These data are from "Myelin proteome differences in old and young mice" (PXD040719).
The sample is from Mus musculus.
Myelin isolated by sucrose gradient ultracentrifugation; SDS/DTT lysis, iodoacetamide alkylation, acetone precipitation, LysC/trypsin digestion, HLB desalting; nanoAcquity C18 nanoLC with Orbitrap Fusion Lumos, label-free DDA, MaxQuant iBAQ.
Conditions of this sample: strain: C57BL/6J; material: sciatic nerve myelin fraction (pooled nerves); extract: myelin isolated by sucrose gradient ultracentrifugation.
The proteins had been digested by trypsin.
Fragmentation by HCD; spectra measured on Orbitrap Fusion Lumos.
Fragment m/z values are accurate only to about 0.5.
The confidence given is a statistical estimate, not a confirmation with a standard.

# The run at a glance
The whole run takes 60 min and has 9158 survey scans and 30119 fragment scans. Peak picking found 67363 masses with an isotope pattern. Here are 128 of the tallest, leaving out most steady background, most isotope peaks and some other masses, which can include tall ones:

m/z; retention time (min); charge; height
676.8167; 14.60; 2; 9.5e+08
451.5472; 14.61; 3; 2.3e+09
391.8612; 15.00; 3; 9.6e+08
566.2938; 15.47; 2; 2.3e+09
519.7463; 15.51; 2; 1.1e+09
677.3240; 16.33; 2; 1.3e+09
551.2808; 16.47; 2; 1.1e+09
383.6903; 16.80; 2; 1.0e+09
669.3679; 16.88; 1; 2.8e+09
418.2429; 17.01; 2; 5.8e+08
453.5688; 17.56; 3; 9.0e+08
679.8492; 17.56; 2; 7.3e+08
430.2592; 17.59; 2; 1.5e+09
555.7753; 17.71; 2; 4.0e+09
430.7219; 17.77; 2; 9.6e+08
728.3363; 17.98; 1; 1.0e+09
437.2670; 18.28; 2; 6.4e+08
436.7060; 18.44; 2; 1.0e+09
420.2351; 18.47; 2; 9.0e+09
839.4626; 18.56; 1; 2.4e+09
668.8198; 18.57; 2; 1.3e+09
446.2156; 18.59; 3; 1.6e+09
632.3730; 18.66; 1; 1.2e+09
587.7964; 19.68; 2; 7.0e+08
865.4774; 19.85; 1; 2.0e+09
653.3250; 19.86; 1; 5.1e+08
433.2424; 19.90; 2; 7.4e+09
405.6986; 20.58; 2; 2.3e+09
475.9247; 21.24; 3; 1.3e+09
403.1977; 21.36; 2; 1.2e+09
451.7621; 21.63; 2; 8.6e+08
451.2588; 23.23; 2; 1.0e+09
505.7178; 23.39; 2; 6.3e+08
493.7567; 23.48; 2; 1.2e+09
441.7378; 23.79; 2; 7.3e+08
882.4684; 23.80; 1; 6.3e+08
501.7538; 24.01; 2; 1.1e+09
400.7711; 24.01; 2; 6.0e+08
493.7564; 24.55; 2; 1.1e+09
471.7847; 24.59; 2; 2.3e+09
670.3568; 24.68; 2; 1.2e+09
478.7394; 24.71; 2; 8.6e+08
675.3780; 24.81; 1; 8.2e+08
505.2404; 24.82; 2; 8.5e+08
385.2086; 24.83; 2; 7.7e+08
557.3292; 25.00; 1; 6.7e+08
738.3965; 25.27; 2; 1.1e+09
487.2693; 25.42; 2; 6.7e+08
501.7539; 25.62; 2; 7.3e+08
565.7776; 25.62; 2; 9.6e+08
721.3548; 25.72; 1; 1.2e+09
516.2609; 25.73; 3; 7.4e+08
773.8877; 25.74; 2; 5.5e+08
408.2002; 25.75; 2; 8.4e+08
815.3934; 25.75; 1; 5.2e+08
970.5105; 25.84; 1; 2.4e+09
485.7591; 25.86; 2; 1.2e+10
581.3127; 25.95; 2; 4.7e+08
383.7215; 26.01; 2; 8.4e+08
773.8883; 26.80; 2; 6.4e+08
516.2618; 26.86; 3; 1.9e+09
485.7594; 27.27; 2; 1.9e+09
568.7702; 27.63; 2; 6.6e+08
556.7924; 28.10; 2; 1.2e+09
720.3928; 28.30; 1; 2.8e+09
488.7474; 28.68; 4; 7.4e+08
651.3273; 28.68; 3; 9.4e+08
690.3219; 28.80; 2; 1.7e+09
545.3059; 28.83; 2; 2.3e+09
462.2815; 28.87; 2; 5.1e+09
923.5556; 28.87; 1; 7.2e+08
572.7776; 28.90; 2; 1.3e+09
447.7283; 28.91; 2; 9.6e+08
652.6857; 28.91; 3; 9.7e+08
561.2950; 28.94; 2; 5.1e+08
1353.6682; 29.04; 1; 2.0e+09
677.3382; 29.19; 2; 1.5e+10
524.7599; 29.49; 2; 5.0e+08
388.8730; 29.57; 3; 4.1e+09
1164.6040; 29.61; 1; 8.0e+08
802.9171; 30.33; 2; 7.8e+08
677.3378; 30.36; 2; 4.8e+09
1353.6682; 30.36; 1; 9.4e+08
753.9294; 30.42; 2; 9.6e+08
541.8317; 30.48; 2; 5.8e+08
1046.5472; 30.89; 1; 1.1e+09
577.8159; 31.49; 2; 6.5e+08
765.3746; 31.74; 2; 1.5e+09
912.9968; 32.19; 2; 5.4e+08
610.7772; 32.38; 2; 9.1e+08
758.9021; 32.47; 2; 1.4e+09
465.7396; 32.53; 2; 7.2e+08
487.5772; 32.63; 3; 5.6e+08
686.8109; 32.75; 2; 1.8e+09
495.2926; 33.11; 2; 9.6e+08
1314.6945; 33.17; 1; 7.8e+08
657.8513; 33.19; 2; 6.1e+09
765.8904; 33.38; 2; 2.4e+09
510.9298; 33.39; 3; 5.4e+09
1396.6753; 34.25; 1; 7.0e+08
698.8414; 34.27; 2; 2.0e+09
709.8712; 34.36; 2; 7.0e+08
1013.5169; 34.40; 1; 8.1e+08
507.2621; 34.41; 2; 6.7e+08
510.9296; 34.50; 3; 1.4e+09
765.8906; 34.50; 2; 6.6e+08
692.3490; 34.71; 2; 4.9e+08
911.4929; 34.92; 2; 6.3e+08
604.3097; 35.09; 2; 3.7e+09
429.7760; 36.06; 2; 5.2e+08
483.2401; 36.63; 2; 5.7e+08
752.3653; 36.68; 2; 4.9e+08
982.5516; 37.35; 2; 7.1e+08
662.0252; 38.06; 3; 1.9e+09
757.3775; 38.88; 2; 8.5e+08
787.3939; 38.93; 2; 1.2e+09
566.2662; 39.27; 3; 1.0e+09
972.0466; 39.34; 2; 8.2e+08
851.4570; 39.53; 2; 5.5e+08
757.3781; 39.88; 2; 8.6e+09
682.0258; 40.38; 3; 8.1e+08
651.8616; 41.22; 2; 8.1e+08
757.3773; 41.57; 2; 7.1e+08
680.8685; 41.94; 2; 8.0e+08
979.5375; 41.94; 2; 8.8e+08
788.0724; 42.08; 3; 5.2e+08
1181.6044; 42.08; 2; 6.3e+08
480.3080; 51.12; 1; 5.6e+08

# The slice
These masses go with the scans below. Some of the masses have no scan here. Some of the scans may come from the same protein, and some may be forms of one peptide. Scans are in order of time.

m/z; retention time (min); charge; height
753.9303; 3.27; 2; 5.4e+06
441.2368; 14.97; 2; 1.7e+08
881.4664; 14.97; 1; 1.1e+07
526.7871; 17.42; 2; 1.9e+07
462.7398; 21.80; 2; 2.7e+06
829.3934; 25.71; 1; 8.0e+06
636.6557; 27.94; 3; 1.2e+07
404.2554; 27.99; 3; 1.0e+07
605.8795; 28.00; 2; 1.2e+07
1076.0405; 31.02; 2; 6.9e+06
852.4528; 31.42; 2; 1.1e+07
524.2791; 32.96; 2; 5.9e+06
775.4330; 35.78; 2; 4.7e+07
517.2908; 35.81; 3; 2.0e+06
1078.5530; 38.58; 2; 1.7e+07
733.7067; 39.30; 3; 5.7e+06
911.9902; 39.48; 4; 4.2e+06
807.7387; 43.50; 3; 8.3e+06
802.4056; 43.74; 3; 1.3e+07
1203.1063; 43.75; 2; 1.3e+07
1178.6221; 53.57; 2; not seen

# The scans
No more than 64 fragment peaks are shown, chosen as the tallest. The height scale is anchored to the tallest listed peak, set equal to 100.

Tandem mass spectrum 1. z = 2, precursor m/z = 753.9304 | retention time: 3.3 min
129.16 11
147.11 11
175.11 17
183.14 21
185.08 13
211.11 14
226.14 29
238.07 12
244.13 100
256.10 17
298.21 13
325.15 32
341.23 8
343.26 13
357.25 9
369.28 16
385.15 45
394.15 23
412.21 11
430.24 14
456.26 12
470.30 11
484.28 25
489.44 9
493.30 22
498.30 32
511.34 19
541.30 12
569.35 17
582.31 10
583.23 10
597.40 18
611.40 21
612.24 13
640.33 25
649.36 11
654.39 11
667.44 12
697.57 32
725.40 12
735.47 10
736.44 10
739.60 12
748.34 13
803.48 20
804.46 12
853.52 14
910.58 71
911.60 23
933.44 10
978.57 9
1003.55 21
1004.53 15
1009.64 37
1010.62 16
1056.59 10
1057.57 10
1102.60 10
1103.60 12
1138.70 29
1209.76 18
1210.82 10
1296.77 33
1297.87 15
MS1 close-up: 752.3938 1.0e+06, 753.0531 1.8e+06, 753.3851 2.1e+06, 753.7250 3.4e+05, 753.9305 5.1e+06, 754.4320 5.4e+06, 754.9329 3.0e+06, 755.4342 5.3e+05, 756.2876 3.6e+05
Assignment: LPSAEVGVPQVSVPK
How sure: 0.99
Other candidates: -
Source protein: Periaxin (Prx, O55103)
Ions assigned:
ion	m/z
y2	244.13
y9	910.58
y10	1009.64
y13	1296.77
b5	498.30
y14(2+)	697.57
y3-H2O	325.15
y11	1138.70
y2-H2O	226.14
y9 iso1	911.60
a2	183.14
y5-H2O	511.34
b6	597.40
y12	1209.76
a6	569.35
b4	369.28
y10 iso1	1010.62
y13 iso1	1297.87
y4	430.24
b2	211.11
y8	853.52
y3	343.26
b3	298.21
y1	147.11
a5	470.30
b7	654.39
y1-H2O	129.16
y12 iso1	1210.82
b8-H2O	735.47
b10	978.57
a4	341.23

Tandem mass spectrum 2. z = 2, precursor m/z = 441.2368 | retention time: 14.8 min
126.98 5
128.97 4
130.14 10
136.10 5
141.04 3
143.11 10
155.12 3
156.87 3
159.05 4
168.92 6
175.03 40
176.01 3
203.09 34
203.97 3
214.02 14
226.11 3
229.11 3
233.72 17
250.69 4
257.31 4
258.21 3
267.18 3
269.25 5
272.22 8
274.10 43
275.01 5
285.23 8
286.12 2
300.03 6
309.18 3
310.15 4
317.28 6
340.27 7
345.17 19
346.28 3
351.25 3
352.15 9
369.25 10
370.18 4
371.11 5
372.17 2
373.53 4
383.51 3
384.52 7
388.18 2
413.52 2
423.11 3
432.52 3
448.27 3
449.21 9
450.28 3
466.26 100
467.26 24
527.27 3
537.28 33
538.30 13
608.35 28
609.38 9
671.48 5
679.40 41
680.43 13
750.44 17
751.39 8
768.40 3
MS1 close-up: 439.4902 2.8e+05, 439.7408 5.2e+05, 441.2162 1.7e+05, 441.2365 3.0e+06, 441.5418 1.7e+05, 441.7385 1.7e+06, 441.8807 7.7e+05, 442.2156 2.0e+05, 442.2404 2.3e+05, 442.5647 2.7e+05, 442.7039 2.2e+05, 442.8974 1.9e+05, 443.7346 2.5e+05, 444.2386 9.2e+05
Assignment: MAAAAPPPR
How sure: 0.99
Other candidates: -
Source protein: Periaxin (Prx, O55103)
Ions assigned:
ion	m/z
y4	466.26
b3	274.10
y7	679.40
y1 or a2	175.03
b2	203.09
y5	537.28
y6	608.35
y4 iso1	467.26
b4	345.17
y4(2+)	233.72
y8	750.44
y7 iso1	680.43
y5 iso1	538.30
y3	369.25
y6 iso1	609.38
y4-NH3	449.21
y3-NH3	352.15
y2	272.22
y8 iso1	751.39
y4-H2O	448.27
y4-NH3 iso1	450.28
y3-H2O	351.25
a5	388.18

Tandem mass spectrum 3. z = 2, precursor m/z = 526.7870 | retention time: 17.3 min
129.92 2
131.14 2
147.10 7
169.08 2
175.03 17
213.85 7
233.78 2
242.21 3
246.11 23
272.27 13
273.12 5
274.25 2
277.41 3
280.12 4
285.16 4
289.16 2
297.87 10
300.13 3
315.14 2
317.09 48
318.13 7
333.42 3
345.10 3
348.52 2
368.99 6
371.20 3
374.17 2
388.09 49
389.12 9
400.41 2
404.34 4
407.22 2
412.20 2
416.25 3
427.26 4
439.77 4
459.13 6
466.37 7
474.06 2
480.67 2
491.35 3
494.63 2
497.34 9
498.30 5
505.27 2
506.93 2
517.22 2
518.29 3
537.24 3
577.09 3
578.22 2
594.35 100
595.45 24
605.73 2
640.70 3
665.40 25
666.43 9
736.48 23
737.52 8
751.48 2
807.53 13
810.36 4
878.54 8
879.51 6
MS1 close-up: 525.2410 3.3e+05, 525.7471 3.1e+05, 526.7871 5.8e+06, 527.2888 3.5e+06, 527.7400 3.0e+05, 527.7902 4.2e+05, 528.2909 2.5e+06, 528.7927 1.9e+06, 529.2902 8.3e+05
Assignment: (carb)-MAAAAPPPRK
How sure: 0.90
Other candidates: -
Source protein: Periaxin (Prx, O55103)
Ions assigned:
ion	m/z
y5	594.35
b4	388.09
b3	317.09
y6	665.40
y5 iso1	595.45
b2	246.11
y7	736.48
b1	175.03
y8	807.53
y5(2+)	297.87
b4 iso1	389.12
y6 iso1	666.43
y4	497.34
y7 iso1	737.52
y9	878.54
b5	459.13
y9(2+)	439.77
y2-H2O	285.16
y8(2+)	404.34
a3	289.16

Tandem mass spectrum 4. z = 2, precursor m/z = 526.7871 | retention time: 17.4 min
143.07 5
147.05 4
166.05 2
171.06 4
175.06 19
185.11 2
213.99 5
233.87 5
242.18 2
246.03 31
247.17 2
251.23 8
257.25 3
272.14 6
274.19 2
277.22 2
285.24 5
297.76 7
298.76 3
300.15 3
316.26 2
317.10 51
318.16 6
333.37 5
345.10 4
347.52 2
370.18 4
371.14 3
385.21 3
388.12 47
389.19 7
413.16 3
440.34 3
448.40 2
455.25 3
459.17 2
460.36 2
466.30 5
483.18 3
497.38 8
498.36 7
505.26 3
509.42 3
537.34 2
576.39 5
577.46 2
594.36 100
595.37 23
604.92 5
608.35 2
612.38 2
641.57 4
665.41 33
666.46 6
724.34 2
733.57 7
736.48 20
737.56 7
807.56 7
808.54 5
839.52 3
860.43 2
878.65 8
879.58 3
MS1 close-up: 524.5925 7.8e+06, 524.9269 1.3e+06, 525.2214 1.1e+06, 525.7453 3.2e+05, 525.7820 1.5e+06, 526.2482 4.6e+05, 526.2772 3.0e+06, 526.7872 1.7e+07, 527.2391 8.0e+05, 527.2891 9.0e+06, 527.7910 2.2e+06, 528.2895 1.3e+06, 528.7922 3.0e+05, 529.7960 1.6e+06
Same precursor as scan 3 and at about the same time. Shared peaks include that scan's b3, b4, b5, y4, y5, y6, y7 and y8.
Assignment: (carb)-MAAAAPPPRK
How sure: 0.90
Other candidates: -
Source protein: Periaxin (Prx, O55103)
Ions assigned:
ion	m/z
y5	594.36
b3	317.10
b4	388.12
y6	665.41
b2	246.03
y5 iso1	595.37
y7	736.48
b1	175.06
y4	497.38
y8	807.56
y7 iso1	737.56
b4 iso1	389.19
y6 iso1	666.46
y2-H2O	285.24
y5-H2O	576.39
b4-H2O	370.18
y5-H2O iso1	577.46
b5	459.17

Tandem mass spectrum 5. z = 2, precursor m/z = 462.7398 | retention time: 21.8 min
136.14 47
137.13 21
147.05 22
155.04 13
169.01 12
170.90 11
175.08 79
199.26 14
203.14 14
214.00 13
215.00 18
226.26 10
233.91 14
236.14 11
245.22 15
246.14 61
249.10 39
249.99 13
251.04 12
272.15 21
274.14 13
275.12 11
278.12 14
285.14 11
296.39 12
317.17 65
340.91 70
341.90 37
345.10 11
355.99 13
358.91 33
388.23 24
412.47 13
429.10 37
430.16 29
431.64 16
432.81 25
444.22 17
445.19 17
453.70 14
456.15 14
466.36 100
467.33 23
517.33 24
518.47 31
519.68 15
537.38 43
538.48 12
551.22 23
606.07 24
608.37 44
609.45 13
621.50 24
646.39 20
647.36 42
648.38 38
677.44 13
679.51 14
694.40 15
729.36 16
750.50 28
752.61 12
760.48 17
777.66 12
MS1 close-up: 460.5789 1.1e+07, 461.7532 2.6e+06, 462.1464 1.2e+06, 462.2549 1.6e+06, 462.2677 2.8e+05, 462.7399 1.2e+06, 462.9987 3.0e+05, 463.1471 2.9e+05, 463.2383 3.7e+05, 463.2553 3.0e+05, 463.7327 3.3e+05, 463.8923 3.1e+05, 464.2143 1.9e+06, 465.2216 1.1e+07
Against scan 2, the neutral mass is about 43.01 Da heavier. Recurring here: that scan's y2, y4, y4(2+), y5, y6, y7 and y8. Shifted by that mass: that scan's b2 to 246.14, b3 to 317.17, b4 to 388.23.
Assignment: (carb)-MAAAAPPPR
How sure: 0.90
Other candidates: -
Source protein: Periaxin (Prx, O55103)
Ions assigned:
ion	m/z
y4	466.36
b1 or y1	175.08
b3	317.17
b2	246.14
y6	608.37
y5	537.38
y8	750.50
b4	388.23
y4 iso1	467.33
a1	147.05
y2	272.15
y7	679.51
y4(2+)	233.91
precursor-H2O(2+)	453.70
y6 iso1	609.45
y5 iso1	538.48

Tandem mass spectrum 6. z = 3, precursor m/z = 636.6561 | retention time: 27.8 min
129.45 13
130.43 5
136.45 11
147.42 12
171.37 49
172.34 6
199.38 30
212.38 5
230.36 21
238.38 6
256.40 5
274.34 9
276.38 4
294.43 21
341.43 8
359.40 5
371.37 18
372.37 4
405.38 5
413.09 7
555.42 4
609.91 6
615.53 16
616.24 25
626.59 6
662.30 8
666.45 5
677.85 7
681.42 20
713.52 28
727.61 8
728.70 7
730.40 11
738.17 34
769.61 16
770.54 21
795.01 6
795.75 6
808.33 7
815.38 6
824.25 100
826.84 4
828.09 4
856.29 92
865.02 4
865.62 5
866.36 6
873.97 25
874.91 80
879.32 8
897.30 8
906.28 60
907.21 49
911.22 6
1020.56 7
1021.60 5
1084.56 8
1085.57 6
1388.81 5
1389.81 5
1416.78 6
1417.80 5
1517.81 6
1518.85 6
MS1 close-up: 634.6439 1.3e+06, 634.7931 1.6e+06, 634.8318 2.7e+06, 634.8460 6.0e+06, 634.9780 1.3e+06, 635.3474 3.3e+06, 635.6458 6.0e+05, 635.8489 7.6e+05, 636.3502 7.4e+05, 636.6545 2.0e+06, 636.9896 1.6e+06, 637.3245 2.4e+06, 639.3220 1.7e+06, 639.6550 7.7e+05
Assignment: PTGDLALRPGTVSGYEM(ox)K
How sure: 0.99
Other candidates: -
Source protein: Periaxin (Prx, O55103)
Ions assigned:
ion	m/z
y17(2+)	906.28
a2	171.37
b2	199.38
y2	294.43
b4	371.37
y14(2+)	769.61
y1	147.42
imm Y	136.45
y6	730.40
y17-H2O(2+)	897.30
b14(2+)	662.30
y10	1084.56
b8(2+)	413.09
b16(2+)	808.33
b3-H2O	238.38
y10 iso1	1085.57
b3	256.40
y3(2+)	212.38
y3-H2O	405.38
b6	555.42
y2-H2O	276.38
b4 iso1	372.37

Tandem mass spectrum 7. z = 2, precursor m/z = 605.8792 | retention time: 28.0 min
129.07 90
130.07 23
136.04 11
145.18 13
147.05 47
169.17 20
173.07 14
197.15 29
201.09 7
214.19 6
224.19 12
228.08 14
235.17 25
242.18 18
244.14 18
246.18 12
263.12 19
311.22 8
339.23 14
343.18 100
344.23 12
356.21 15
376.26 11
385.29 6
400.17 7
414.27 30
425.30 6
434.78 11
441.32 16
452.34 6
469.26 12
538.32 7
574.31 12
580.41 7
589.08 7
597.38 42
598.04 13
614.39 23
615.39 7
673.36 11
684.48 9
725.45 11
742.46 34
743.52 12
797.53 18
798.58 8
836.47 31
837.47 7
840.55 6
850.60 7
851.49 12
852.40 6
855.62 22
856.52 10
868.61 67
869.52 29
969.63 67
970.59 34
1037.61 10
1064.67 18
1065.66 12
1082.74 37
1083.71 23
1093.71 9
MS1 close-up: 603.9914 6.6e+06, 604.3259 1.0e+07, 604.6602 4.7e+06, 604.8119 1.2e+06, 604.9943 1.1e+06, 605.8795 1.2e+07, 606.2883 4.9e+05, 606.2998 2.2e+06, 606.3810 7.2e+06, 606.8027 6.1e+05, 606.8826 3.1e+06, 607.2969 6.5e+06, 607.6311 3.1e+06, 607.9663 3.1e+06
Assignment: KLNIQSLAPVK
How sure: 0.99
Other candidates: -
Source protein: Periaxin (Prx, O55103)
Ions assigned:
ion	m/z
y3	343.18
y1-H2O	129.07
b8	868.61
y9	969.63
y1	147.05
y10	1082.74
y7	742.46
y9 iso1	970.59
y4	414.27
b8 iso1	869.52
y10 iso1	1083.71
y6	614.39
y8	855.62
b2	242.18
b10	1064.67
b7	797.53
a4	441.32
b3	356.21
b3-NH3	339.23
b4	469.26
y7 iso1	743.52
b8-NH3	851.49
b2-H2O	224.19
y2	246.18
y7-NH3	725.45
b8(2+)	434.78
y8 iso1	856.52
b6	684.48
b7 iso1	798.58
y6 iso1	615.39
b8-H2O	850.60
b5-NH3	580.41
b4-NH3	452.34
b8-NH3 iso1	852.40
a8	840.55
a2	214.19

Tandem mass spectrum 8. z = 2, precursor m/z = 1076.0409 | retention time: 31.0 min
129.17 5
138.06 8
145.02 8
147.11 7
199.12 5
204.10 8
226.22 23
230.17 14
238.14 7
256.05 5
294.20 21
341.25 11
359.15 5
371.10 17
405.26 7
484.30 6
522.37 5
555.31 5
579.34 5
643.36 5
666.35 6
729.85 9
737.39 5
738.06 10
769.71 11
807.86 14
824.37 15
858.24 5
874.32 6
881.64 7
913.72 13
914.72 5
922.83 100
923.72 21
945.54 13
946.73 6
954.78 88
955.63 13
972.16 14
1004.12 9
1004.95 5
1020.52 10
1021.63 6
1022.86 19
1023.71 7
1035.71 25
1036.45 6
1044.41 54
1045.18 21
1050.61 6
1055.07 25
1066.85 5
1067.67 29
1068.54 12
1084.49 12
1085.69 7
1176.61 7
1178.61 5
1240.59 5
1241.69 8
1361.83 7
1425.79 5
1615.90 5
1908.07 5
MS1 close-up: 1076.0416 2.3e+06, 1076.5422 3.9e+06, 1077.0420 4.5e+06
Against scan 6, this peptide measures about 243.12 Da heavier. Shared peaks include scan 6's y1, y2, y10 and y14(2+).
Assignment: (carb)-TVPTGDLALRPGTVSGYEM(ox)K
How sure: 0.90
Other candidates: -
Source protein: Periaxin (Prx, O55103)
Ions assigned:
ion	m/z
y18(2+)	954.78
b2-H2O	226.22
y2	294.20
y18-H2O(2+)	945.54
y10	1084.49
y14(2+)	769.71
b3	341.25
y19(2+)	1004.12
b1	145.02
y1	147.11
y3-H2O	405.26
b10-NH3	1050.61
y1-H2O	129.17
y18	1908.07
y5	643.36
y11	1240.59

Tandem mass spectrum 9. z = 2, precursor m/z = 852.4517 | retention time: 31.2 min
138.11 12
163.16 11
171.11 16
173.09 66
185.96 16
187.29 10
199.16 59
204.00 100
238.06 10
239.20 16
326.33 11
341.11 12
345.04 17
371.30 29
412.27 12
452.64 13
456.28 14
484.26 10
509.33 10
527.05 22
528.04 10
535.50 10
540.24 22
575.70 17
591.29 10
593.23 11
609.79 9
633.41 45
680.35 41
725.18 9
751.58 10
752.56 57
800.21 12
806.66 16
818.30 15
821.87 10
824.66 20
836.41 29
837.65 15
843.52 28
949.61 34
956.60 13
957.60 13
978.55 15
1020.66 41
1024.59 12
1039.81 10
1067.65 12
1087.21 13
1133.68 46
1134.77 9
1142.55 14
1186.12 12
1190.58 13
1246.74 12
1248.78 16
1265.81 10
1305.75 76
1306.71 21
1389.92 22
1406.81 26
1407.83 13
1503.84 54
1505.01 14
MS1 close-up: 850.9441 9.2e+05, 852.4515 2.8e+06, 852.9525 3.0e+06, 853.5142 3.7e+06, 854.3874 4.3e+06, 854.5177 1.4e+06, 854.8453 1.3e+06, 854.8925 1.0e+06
Assignment: TVPTGDLALRPGTVSGY
How sure: 0.99
Other candidates: -
Source protein: Periaxin (Prx, O55103)
Ions assigned:
ion	m/z
y13	1305.75
a2	173.09
y15(2+)	752.56
y15	1503.84
y11	1133.68
y7	680.35
y10	1020.66
y9	949.61
a4	371.30
y8	836.41
precursor-H2O(2+)	843.52
y14	1406.81
y13 iso1	1306.71
y12	1248.78
y2	239.20
y15 iso1	1505.01
b5	456.28
y14 iso1	1407.83
b10	1024.59
y3	326.33
y5-NH3	509.33
y11 iso1	1134.77

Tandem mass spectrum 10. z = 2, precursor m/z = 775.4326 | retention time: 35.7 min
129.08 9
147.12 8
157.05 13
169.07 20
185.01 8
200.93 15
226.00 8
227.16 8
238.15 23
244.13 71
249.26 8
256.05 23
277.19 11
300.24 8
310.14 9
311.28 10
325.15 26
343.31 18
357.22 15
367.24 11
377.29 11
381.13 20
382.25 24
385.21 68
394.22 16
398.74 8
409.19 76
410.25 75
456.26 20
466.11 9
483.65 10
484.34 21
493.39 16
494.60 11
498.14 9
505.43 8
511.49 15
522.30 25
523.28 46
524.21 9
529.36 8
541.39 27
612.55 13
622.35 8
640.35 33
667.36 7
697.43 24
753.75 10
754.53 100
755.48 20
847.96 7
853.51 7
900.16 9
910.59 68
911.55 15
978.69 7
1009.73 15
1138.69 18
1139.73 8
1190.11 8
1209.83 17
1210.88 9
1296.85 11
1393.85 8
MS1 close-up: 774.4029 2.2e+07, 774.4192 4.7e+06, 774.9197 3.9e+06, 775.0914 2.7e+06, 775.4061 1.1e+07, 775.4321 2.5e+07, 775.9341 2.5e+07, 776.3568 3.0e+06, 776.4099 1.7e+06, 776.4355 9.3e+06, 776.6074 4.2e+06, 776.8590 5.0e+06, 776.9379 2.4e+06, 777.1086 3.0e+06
Compared with scan 1, the neutral mass is about 43.00 Da heavier. Recurring here: that scan's y2, y3, y8, y9, y10, y11, y12 and y13. Moved by the same mass: that scan's b5 to 541.39, b6 to 640.35, b7 to 697.43.
Assignment: (carb)-LPSAEVGVPQVSVPK
How sure: 0.85
Other candidates: -
Source protein: Periaxin (Prx, O55103)
Ions assigned:
ion	m/z
y7	754.53
y2	244.13
y9	910.59
b5-H2O	523.28
b6	640.35
b5	541.39
b7	697.43
y7 iso1	755.48
y3	343.31
y11	1138.69
y12	1209.83
b4-H2O	394.22
y10	1009.73
y9 iso1	911.55
b1	157.05
y13	1296.85
a1 or y1-H2O	129.08
b5-H2O iso1	524.21
y12 iso1	1210.88
y14	1393.85
y1	147.12
y11 iso1	1139.73
y5	529.36
y10(2+)	505.43
b6-H2O	622.35
y8	853.51

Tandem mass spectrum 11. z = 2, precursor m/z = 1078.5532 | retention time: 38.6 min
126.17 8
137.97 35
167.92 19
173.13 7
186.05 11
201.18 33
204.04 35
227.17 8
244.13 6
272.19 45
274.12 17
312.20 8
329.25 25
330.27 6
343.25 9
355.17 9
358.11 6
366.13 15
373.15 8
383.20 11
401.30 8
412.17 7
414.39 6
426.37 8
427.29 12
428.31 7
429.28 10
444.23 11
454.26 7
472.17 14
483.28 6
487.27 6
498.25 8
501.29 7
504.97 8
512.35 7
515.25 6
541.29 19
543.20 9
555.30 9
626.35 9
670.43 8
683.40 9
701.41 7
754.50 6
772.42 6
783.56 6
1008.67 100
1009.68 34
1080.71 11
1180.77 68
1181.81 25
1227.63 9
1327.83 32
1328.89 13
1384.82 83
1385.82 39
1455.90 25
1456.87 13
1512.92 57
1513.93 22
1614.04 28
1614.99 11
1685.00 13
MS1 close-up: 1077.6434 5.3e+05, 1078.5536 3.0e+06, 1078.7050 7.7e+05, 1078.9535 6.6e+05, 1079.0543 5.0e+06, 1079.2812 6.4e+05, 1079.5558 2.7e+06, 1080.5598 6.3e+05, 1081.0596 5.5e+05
Assignment: AEAEAATGAGFTAPQIELVGPR
How sure: 0.50
Other candidates: AEAEAATGAGFTAPQLELVGPR 0.50
Leucine and isoleucine cannot be told apart here.
Source protein: Periaxin (Prx, O55103)
Ions assigned, taking the likeliest candidate:
ion	m/z
y9	1008.67
y13	1384.82
y11	1180.77
y15	1512.92
b3 or y2	272.19
y13 iso1	1385.82
y9 iso1	1009.68
b2	201.18
y12	1327.83
y16	1614.04
y14	1455.90
y3	329.25
y11 iso1	1181.81
y15 iso1	1513.93
y5	541.29
b5	472.17
y14 iso1	1456.87
y17	1685.00
y12 iso1	1328.89
a5	444.23
b4-H2O	383.20
y16 iso1	1614.99
b6	543.20
b14-H2O	1227.63
b8-H2O	683.40
b7-H2O	626.35
b4	401.30
y6	670.43
y3-NH3	312.20
a2	173.13
b8	701.41
b5-H2O	454.26
y4	428.31
y7	783.56
b9-H2O	754.50
a3	244.13
a6	515.25
b9	772.42

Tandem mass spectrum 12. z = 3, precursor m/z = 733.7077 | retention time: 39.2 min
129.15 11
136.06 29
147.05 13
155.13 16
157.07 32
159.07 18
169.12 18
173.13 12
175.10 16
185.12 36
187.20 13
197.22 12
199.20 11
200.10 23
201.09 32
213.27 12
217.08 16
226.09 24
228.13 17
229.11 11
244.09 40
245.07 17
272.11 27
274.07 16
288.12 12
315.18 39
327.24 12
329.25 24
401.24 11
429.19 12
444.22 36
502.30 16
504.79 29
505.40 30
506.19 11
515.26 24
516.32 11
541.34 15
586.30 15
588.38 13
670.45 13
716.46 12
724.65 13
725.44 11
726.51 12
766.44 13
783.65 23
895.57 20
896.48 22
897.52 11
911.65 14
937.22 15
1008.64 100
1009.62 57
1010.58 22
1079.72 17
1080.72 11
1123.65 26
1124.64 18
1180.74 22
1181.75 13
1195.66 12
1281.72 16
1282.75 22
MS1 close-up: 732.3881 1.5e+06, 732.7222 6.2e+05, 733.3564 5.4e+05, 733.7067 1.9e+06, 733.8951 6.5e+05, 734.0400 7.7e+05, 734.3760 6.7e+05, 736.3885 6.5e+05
Assignment: (carb)-AEAEAATGAGFTAPQIELVGPR
How sure: 0.45
Other candidates: (carb)-AEAEAATGAGFTAPQLELVGPR 0.45
Leucine and isoleucine cannot be told apart here.
Source protein: Periaxin (Prx, O55103)
Ions assigned, taking the likeliest candidate:
ion	m/z
y9	1008.64
y9 iso1	1009.62
b2	244.09
b3	315.18
b4	444.22
y1-H2O	157.07
y2	272.11
b5	515.26
b2-H2O	226.09
y3	329.25
y7	783.65
y11	1180.74
y10	1079.72
y1	175.10
y5	541.34
b6	586.30
y8	911.65
y6	670.45
y11 iso1	1181.75
y10 iso1	1080.72

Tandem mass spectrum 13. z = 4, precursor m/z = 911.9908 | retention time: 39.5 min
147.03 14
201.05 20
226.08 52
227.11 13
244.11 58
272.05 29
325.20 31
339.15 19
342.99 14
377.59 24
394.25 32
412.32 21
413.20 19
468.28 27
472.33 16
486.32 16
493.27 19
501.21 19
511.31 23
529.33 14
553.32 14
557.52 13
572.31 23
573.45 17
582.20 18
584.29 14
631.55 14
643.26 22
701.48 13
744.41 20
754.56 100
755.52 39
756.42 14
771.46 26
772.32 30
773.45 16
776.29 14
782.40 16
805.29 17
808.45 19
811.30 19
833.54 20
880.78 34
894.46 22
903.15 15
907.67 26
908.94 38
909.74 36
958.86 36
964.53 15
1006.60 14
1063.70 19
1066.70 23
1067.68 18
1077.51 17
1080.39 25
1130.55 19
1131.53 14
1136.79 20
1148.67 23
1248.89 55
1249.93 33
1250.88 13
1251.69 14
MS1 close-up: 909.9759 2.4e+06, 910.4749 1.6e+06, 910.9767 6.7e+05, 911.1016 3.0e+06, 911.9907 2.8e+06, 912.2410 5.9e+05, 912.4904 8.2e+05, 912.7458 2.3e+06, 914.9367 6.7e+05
Assignment: AEAEAATGAGFTAPQIELVGPRLPSAEVGVPQVSVPK isolated at M+1
How sure: 0.45
Other candidates: AEAEAATGAGFTAPQLELVGPRLPSAEVGVPQVSVPK isolated at M+1 0.45
Leucine and isoleucine cannot be told apart here.
Source protein: Periaxin (Prx, O55103)
Ions assigned, taking the likeliest candidate:
ion	m/z
y7	754.56
y2	244.11
y24(2+)	1248.89
y2-H2O	226.08
y7 iso1	755.52
y18(2+)	908.94
y19(2+)	958.86
y17(2+)	880.78
y3-H2O	325.20
b9	772.32
b3	272.05
b13 or y35(3+)	1148.67
y5-H2O	511.31
y4-H2O	412.32
b2	201.05
b13-H2O	1130.55
b10-H2O	811.30
b12	1077.51
b9 iso1	773.45
b5	472.33
y1	147.03
b13-H2O iso1	1131.53
y5	529.33
b8	701.48

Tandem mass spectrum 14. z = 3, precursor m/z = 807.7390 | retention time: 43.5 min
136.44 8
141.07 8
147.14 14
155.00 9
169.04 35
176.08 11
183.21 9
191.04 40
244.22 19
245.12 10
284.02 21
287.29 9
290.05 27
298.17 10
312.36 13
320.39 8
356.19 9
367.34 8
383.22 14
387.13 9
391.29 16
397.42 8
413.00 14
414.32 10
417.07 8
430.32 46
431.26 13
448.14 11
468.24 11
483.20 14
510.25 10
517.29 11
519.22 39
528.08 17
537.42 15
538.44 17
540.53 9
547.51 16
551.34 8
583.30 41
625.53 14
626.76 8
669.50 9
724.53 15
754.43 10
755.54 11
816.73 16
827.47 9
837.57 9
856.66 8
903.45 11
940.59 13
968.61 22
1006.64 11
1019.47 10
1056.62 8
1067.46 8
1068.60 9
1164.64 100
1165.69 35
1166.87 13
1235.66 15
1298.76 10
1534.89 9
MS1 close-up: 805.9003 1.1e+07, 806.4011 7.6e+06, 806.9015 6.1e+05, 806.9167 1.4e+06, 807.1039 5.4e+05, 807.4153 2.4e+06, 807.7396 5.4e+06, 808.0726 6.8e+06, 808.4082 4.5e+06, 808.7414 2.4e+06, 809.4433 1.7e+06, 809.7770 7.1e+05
Assignment: (carb)-M(ox)VTGALGTPADLAPVDVEFSFPK
How sure: 0.90
Other candidates: -
Source protein: Periaxin (Prx, O55103)
Ions assigned:
ion	m/z
y10	1164.64
y10(2+)	583.30
b1	191.04
b5	519.22
y10 iso1	1165.69
b2	290.05
y8	968.61
y2	244.22
y15(2+)	816.73
y3	391.29
y11	1235.66
b11(2+)	537.42
y1	147.14
b10-H2O	940.59
b4	448.14
y6	754.43
y14	1534.89
y9	1067.46

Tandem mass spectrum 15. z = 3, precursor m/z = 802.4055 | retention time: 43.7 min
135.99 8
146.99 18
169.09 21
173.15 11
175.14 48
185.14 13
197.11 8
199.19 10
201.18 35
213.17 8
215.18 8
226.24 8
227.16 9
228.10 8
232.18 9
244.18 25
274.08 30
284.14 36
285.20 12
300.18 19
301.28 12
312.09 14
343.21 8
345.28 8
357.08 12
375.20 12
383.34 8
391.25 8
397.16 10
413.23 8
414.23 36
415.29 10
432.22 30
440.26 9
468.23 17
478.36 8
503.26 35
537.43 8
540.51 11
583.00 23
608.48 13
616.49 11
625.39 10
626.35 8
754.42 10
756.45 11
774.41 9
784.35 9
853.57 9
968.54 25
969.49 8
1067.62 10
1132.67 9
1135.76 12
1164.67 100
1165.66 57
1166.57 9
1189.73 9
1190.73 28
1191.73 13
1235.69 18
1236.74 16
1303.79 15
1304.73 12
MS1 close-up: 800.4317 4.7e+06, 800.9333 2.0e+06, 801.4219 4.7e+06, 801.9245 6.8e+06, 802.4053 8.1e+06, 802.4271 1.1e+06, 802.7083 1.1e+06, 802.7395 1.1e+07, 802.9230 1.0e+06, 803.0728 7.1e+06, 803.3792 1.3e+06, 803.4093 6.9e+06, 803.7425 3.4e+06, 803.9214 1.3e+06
Relative to scan 14, this peptide measures about 16.00 Da lighter. The peaks in common include scan 14's y2, y3, y6, y8, y9, y10, y10(2+) and y11. Moved by the same mass: scan 14's b1 to 175.14, b2 to 274.08, b4 to 432.22, b5 to 503.26.
Assignment: (carb)-MVTGALGTPADLAPVDVEFSFPK
How sure: 0.90
Other candidates: -
Source protein: Periaxin (Prx, O55103)
Ions assigned:
ion	m/z
y10	1164.67
y10 iso1	1165.66
b1	175.14
b4-H2O	414.23
b5	503.26
b4	432.22
b2	274.08
y8	968.54
y2	244.18
y10(2+)	583.00
a1 or y1	146.99
y11	1235.69
y11 iso1	1236.74
b3	375.20
b8-H2O	756.45
b6	616.49
b4-H2O iso1	415.29
y9	1067.62
y5	625.39
y6	754.42
b8	774.41
y2-NH3	227.16
y7	853.57
y3	391.25
y8 iso1	969.49
y4	478.36
y2-H2O	226.24

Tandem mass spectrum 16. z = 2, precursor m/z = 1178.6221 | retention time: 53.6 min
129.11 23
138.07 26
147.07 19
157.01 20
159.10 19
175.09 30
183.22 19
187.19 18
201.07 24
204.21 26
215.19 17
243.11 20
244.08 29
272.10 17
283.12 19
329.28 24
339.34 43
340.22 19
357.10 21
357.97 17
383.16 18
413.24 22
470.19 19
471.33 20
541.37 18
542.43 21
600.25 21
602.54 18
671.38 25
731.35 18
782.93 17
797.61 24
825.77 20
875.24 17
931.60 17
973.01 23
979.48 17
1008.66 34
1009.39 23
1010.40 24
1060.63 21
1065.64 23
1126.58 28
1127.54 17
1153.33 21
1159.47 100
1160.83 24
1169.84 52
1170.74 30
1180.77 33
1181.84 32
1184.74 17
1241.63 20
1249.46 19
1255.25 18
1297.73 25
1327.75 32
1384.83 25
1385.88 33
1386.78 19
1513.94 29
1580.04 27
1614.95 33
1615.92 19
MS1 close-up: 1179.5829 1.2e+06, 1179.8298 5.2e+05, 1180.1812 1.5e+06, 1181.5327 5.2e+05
Assignment: AKAEAEAATGAGFTAPQIELVGPR isolated at M+1
How sure: 0.45
Other candidates: AKAEAEAATGAGFTAPQLELVGPR isolated at M+1 0.45
Leucine and isoleucine cannot be told apart here.
Source protein: Periaxin (Prx, O55103)
Ions assigned, taking the likeliest candidate:
ion	m/z
y9	1008.66
y11	1180.77
y12	1327.75
y1	175.09
y13	1384.83
b7	671.38
y3	329.28
b6	600.25
a3	243.11
b5	471.33
b2-NH3	183.22
y5	541.37
b4-NH3	383.16
y2	272.10

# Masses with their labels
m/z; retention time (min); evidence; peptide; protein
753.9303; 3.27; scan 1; LPSAEVGVPQVSVPK; Prx
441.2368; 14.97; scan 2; MAAAAPPPR; Prx
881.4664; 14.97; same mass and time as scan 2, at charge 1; MAAAAPPPR; Prx
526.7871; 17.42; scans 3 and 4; (carb)-MAAAAPPPRK; Prx
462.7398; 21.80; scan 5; (carb)-MAAAAPPPR; Prx
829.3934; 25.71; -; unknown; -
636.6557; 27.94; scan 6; PTGDLALRPGTVSGYEM(ox)K; Prx
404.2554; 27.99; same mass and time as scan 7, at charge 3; KLNIQSLAPVK; Prx
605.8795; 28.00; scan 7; KLNIQSLAPVK; Prx
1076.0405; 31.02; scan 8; (carb)-TVPTGDLALRPGTVSGYEM(ox)K; Prx
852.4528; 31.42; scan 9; TVPTGDLALRPGTVSGY; Prx
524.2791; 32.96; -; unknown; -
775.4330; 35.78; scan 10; (carb)-LPSAEVGVPQVSVPK; Prx
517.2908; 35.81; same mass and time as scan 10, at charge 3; (carb)-LPSAEVGVPQVSVPK; Prx
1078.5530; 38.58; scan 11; AEAEAATGAGFTAPQIELVGPR (I or L uncertain); Prx
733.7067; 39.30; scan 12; (carb)-AEAEAATGAGFTAPQIELVGPR (I or L uncertain); Prx
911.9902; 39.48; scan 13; AEAEAATGAGFTAPQIELVGPRLPSAEVGVPQVSVPK isolated at M+1 (I or L uncertain); Prx
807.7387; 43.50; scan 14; (carb)-M(ox)VTGALGTPADLAPVDVEFSFPK; Prx
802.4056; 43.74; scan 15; (carb)-MVTGALGTPADLAPVDVEFSFPK; Prx
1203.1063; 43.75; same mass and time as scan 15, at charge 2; (carb)-MVTGALGTPADLAPVDVEFSFPK; Prx
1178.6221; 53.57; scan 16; AKAEAEAATGAGFTAPQIELVGPR isolated at M+1 (I or L uncertain); Prx

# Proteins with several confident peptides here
- Scans 1, 2, 3, 4, 5, 6, 7, 8, 9, 10, 11, 12, 13, 14, 15 and 16: 11 peptides of Periaxin (Prx, O55103). These scans cover residues 99-118, 126-136, 140-162 and 207-255 of its 1391 residues.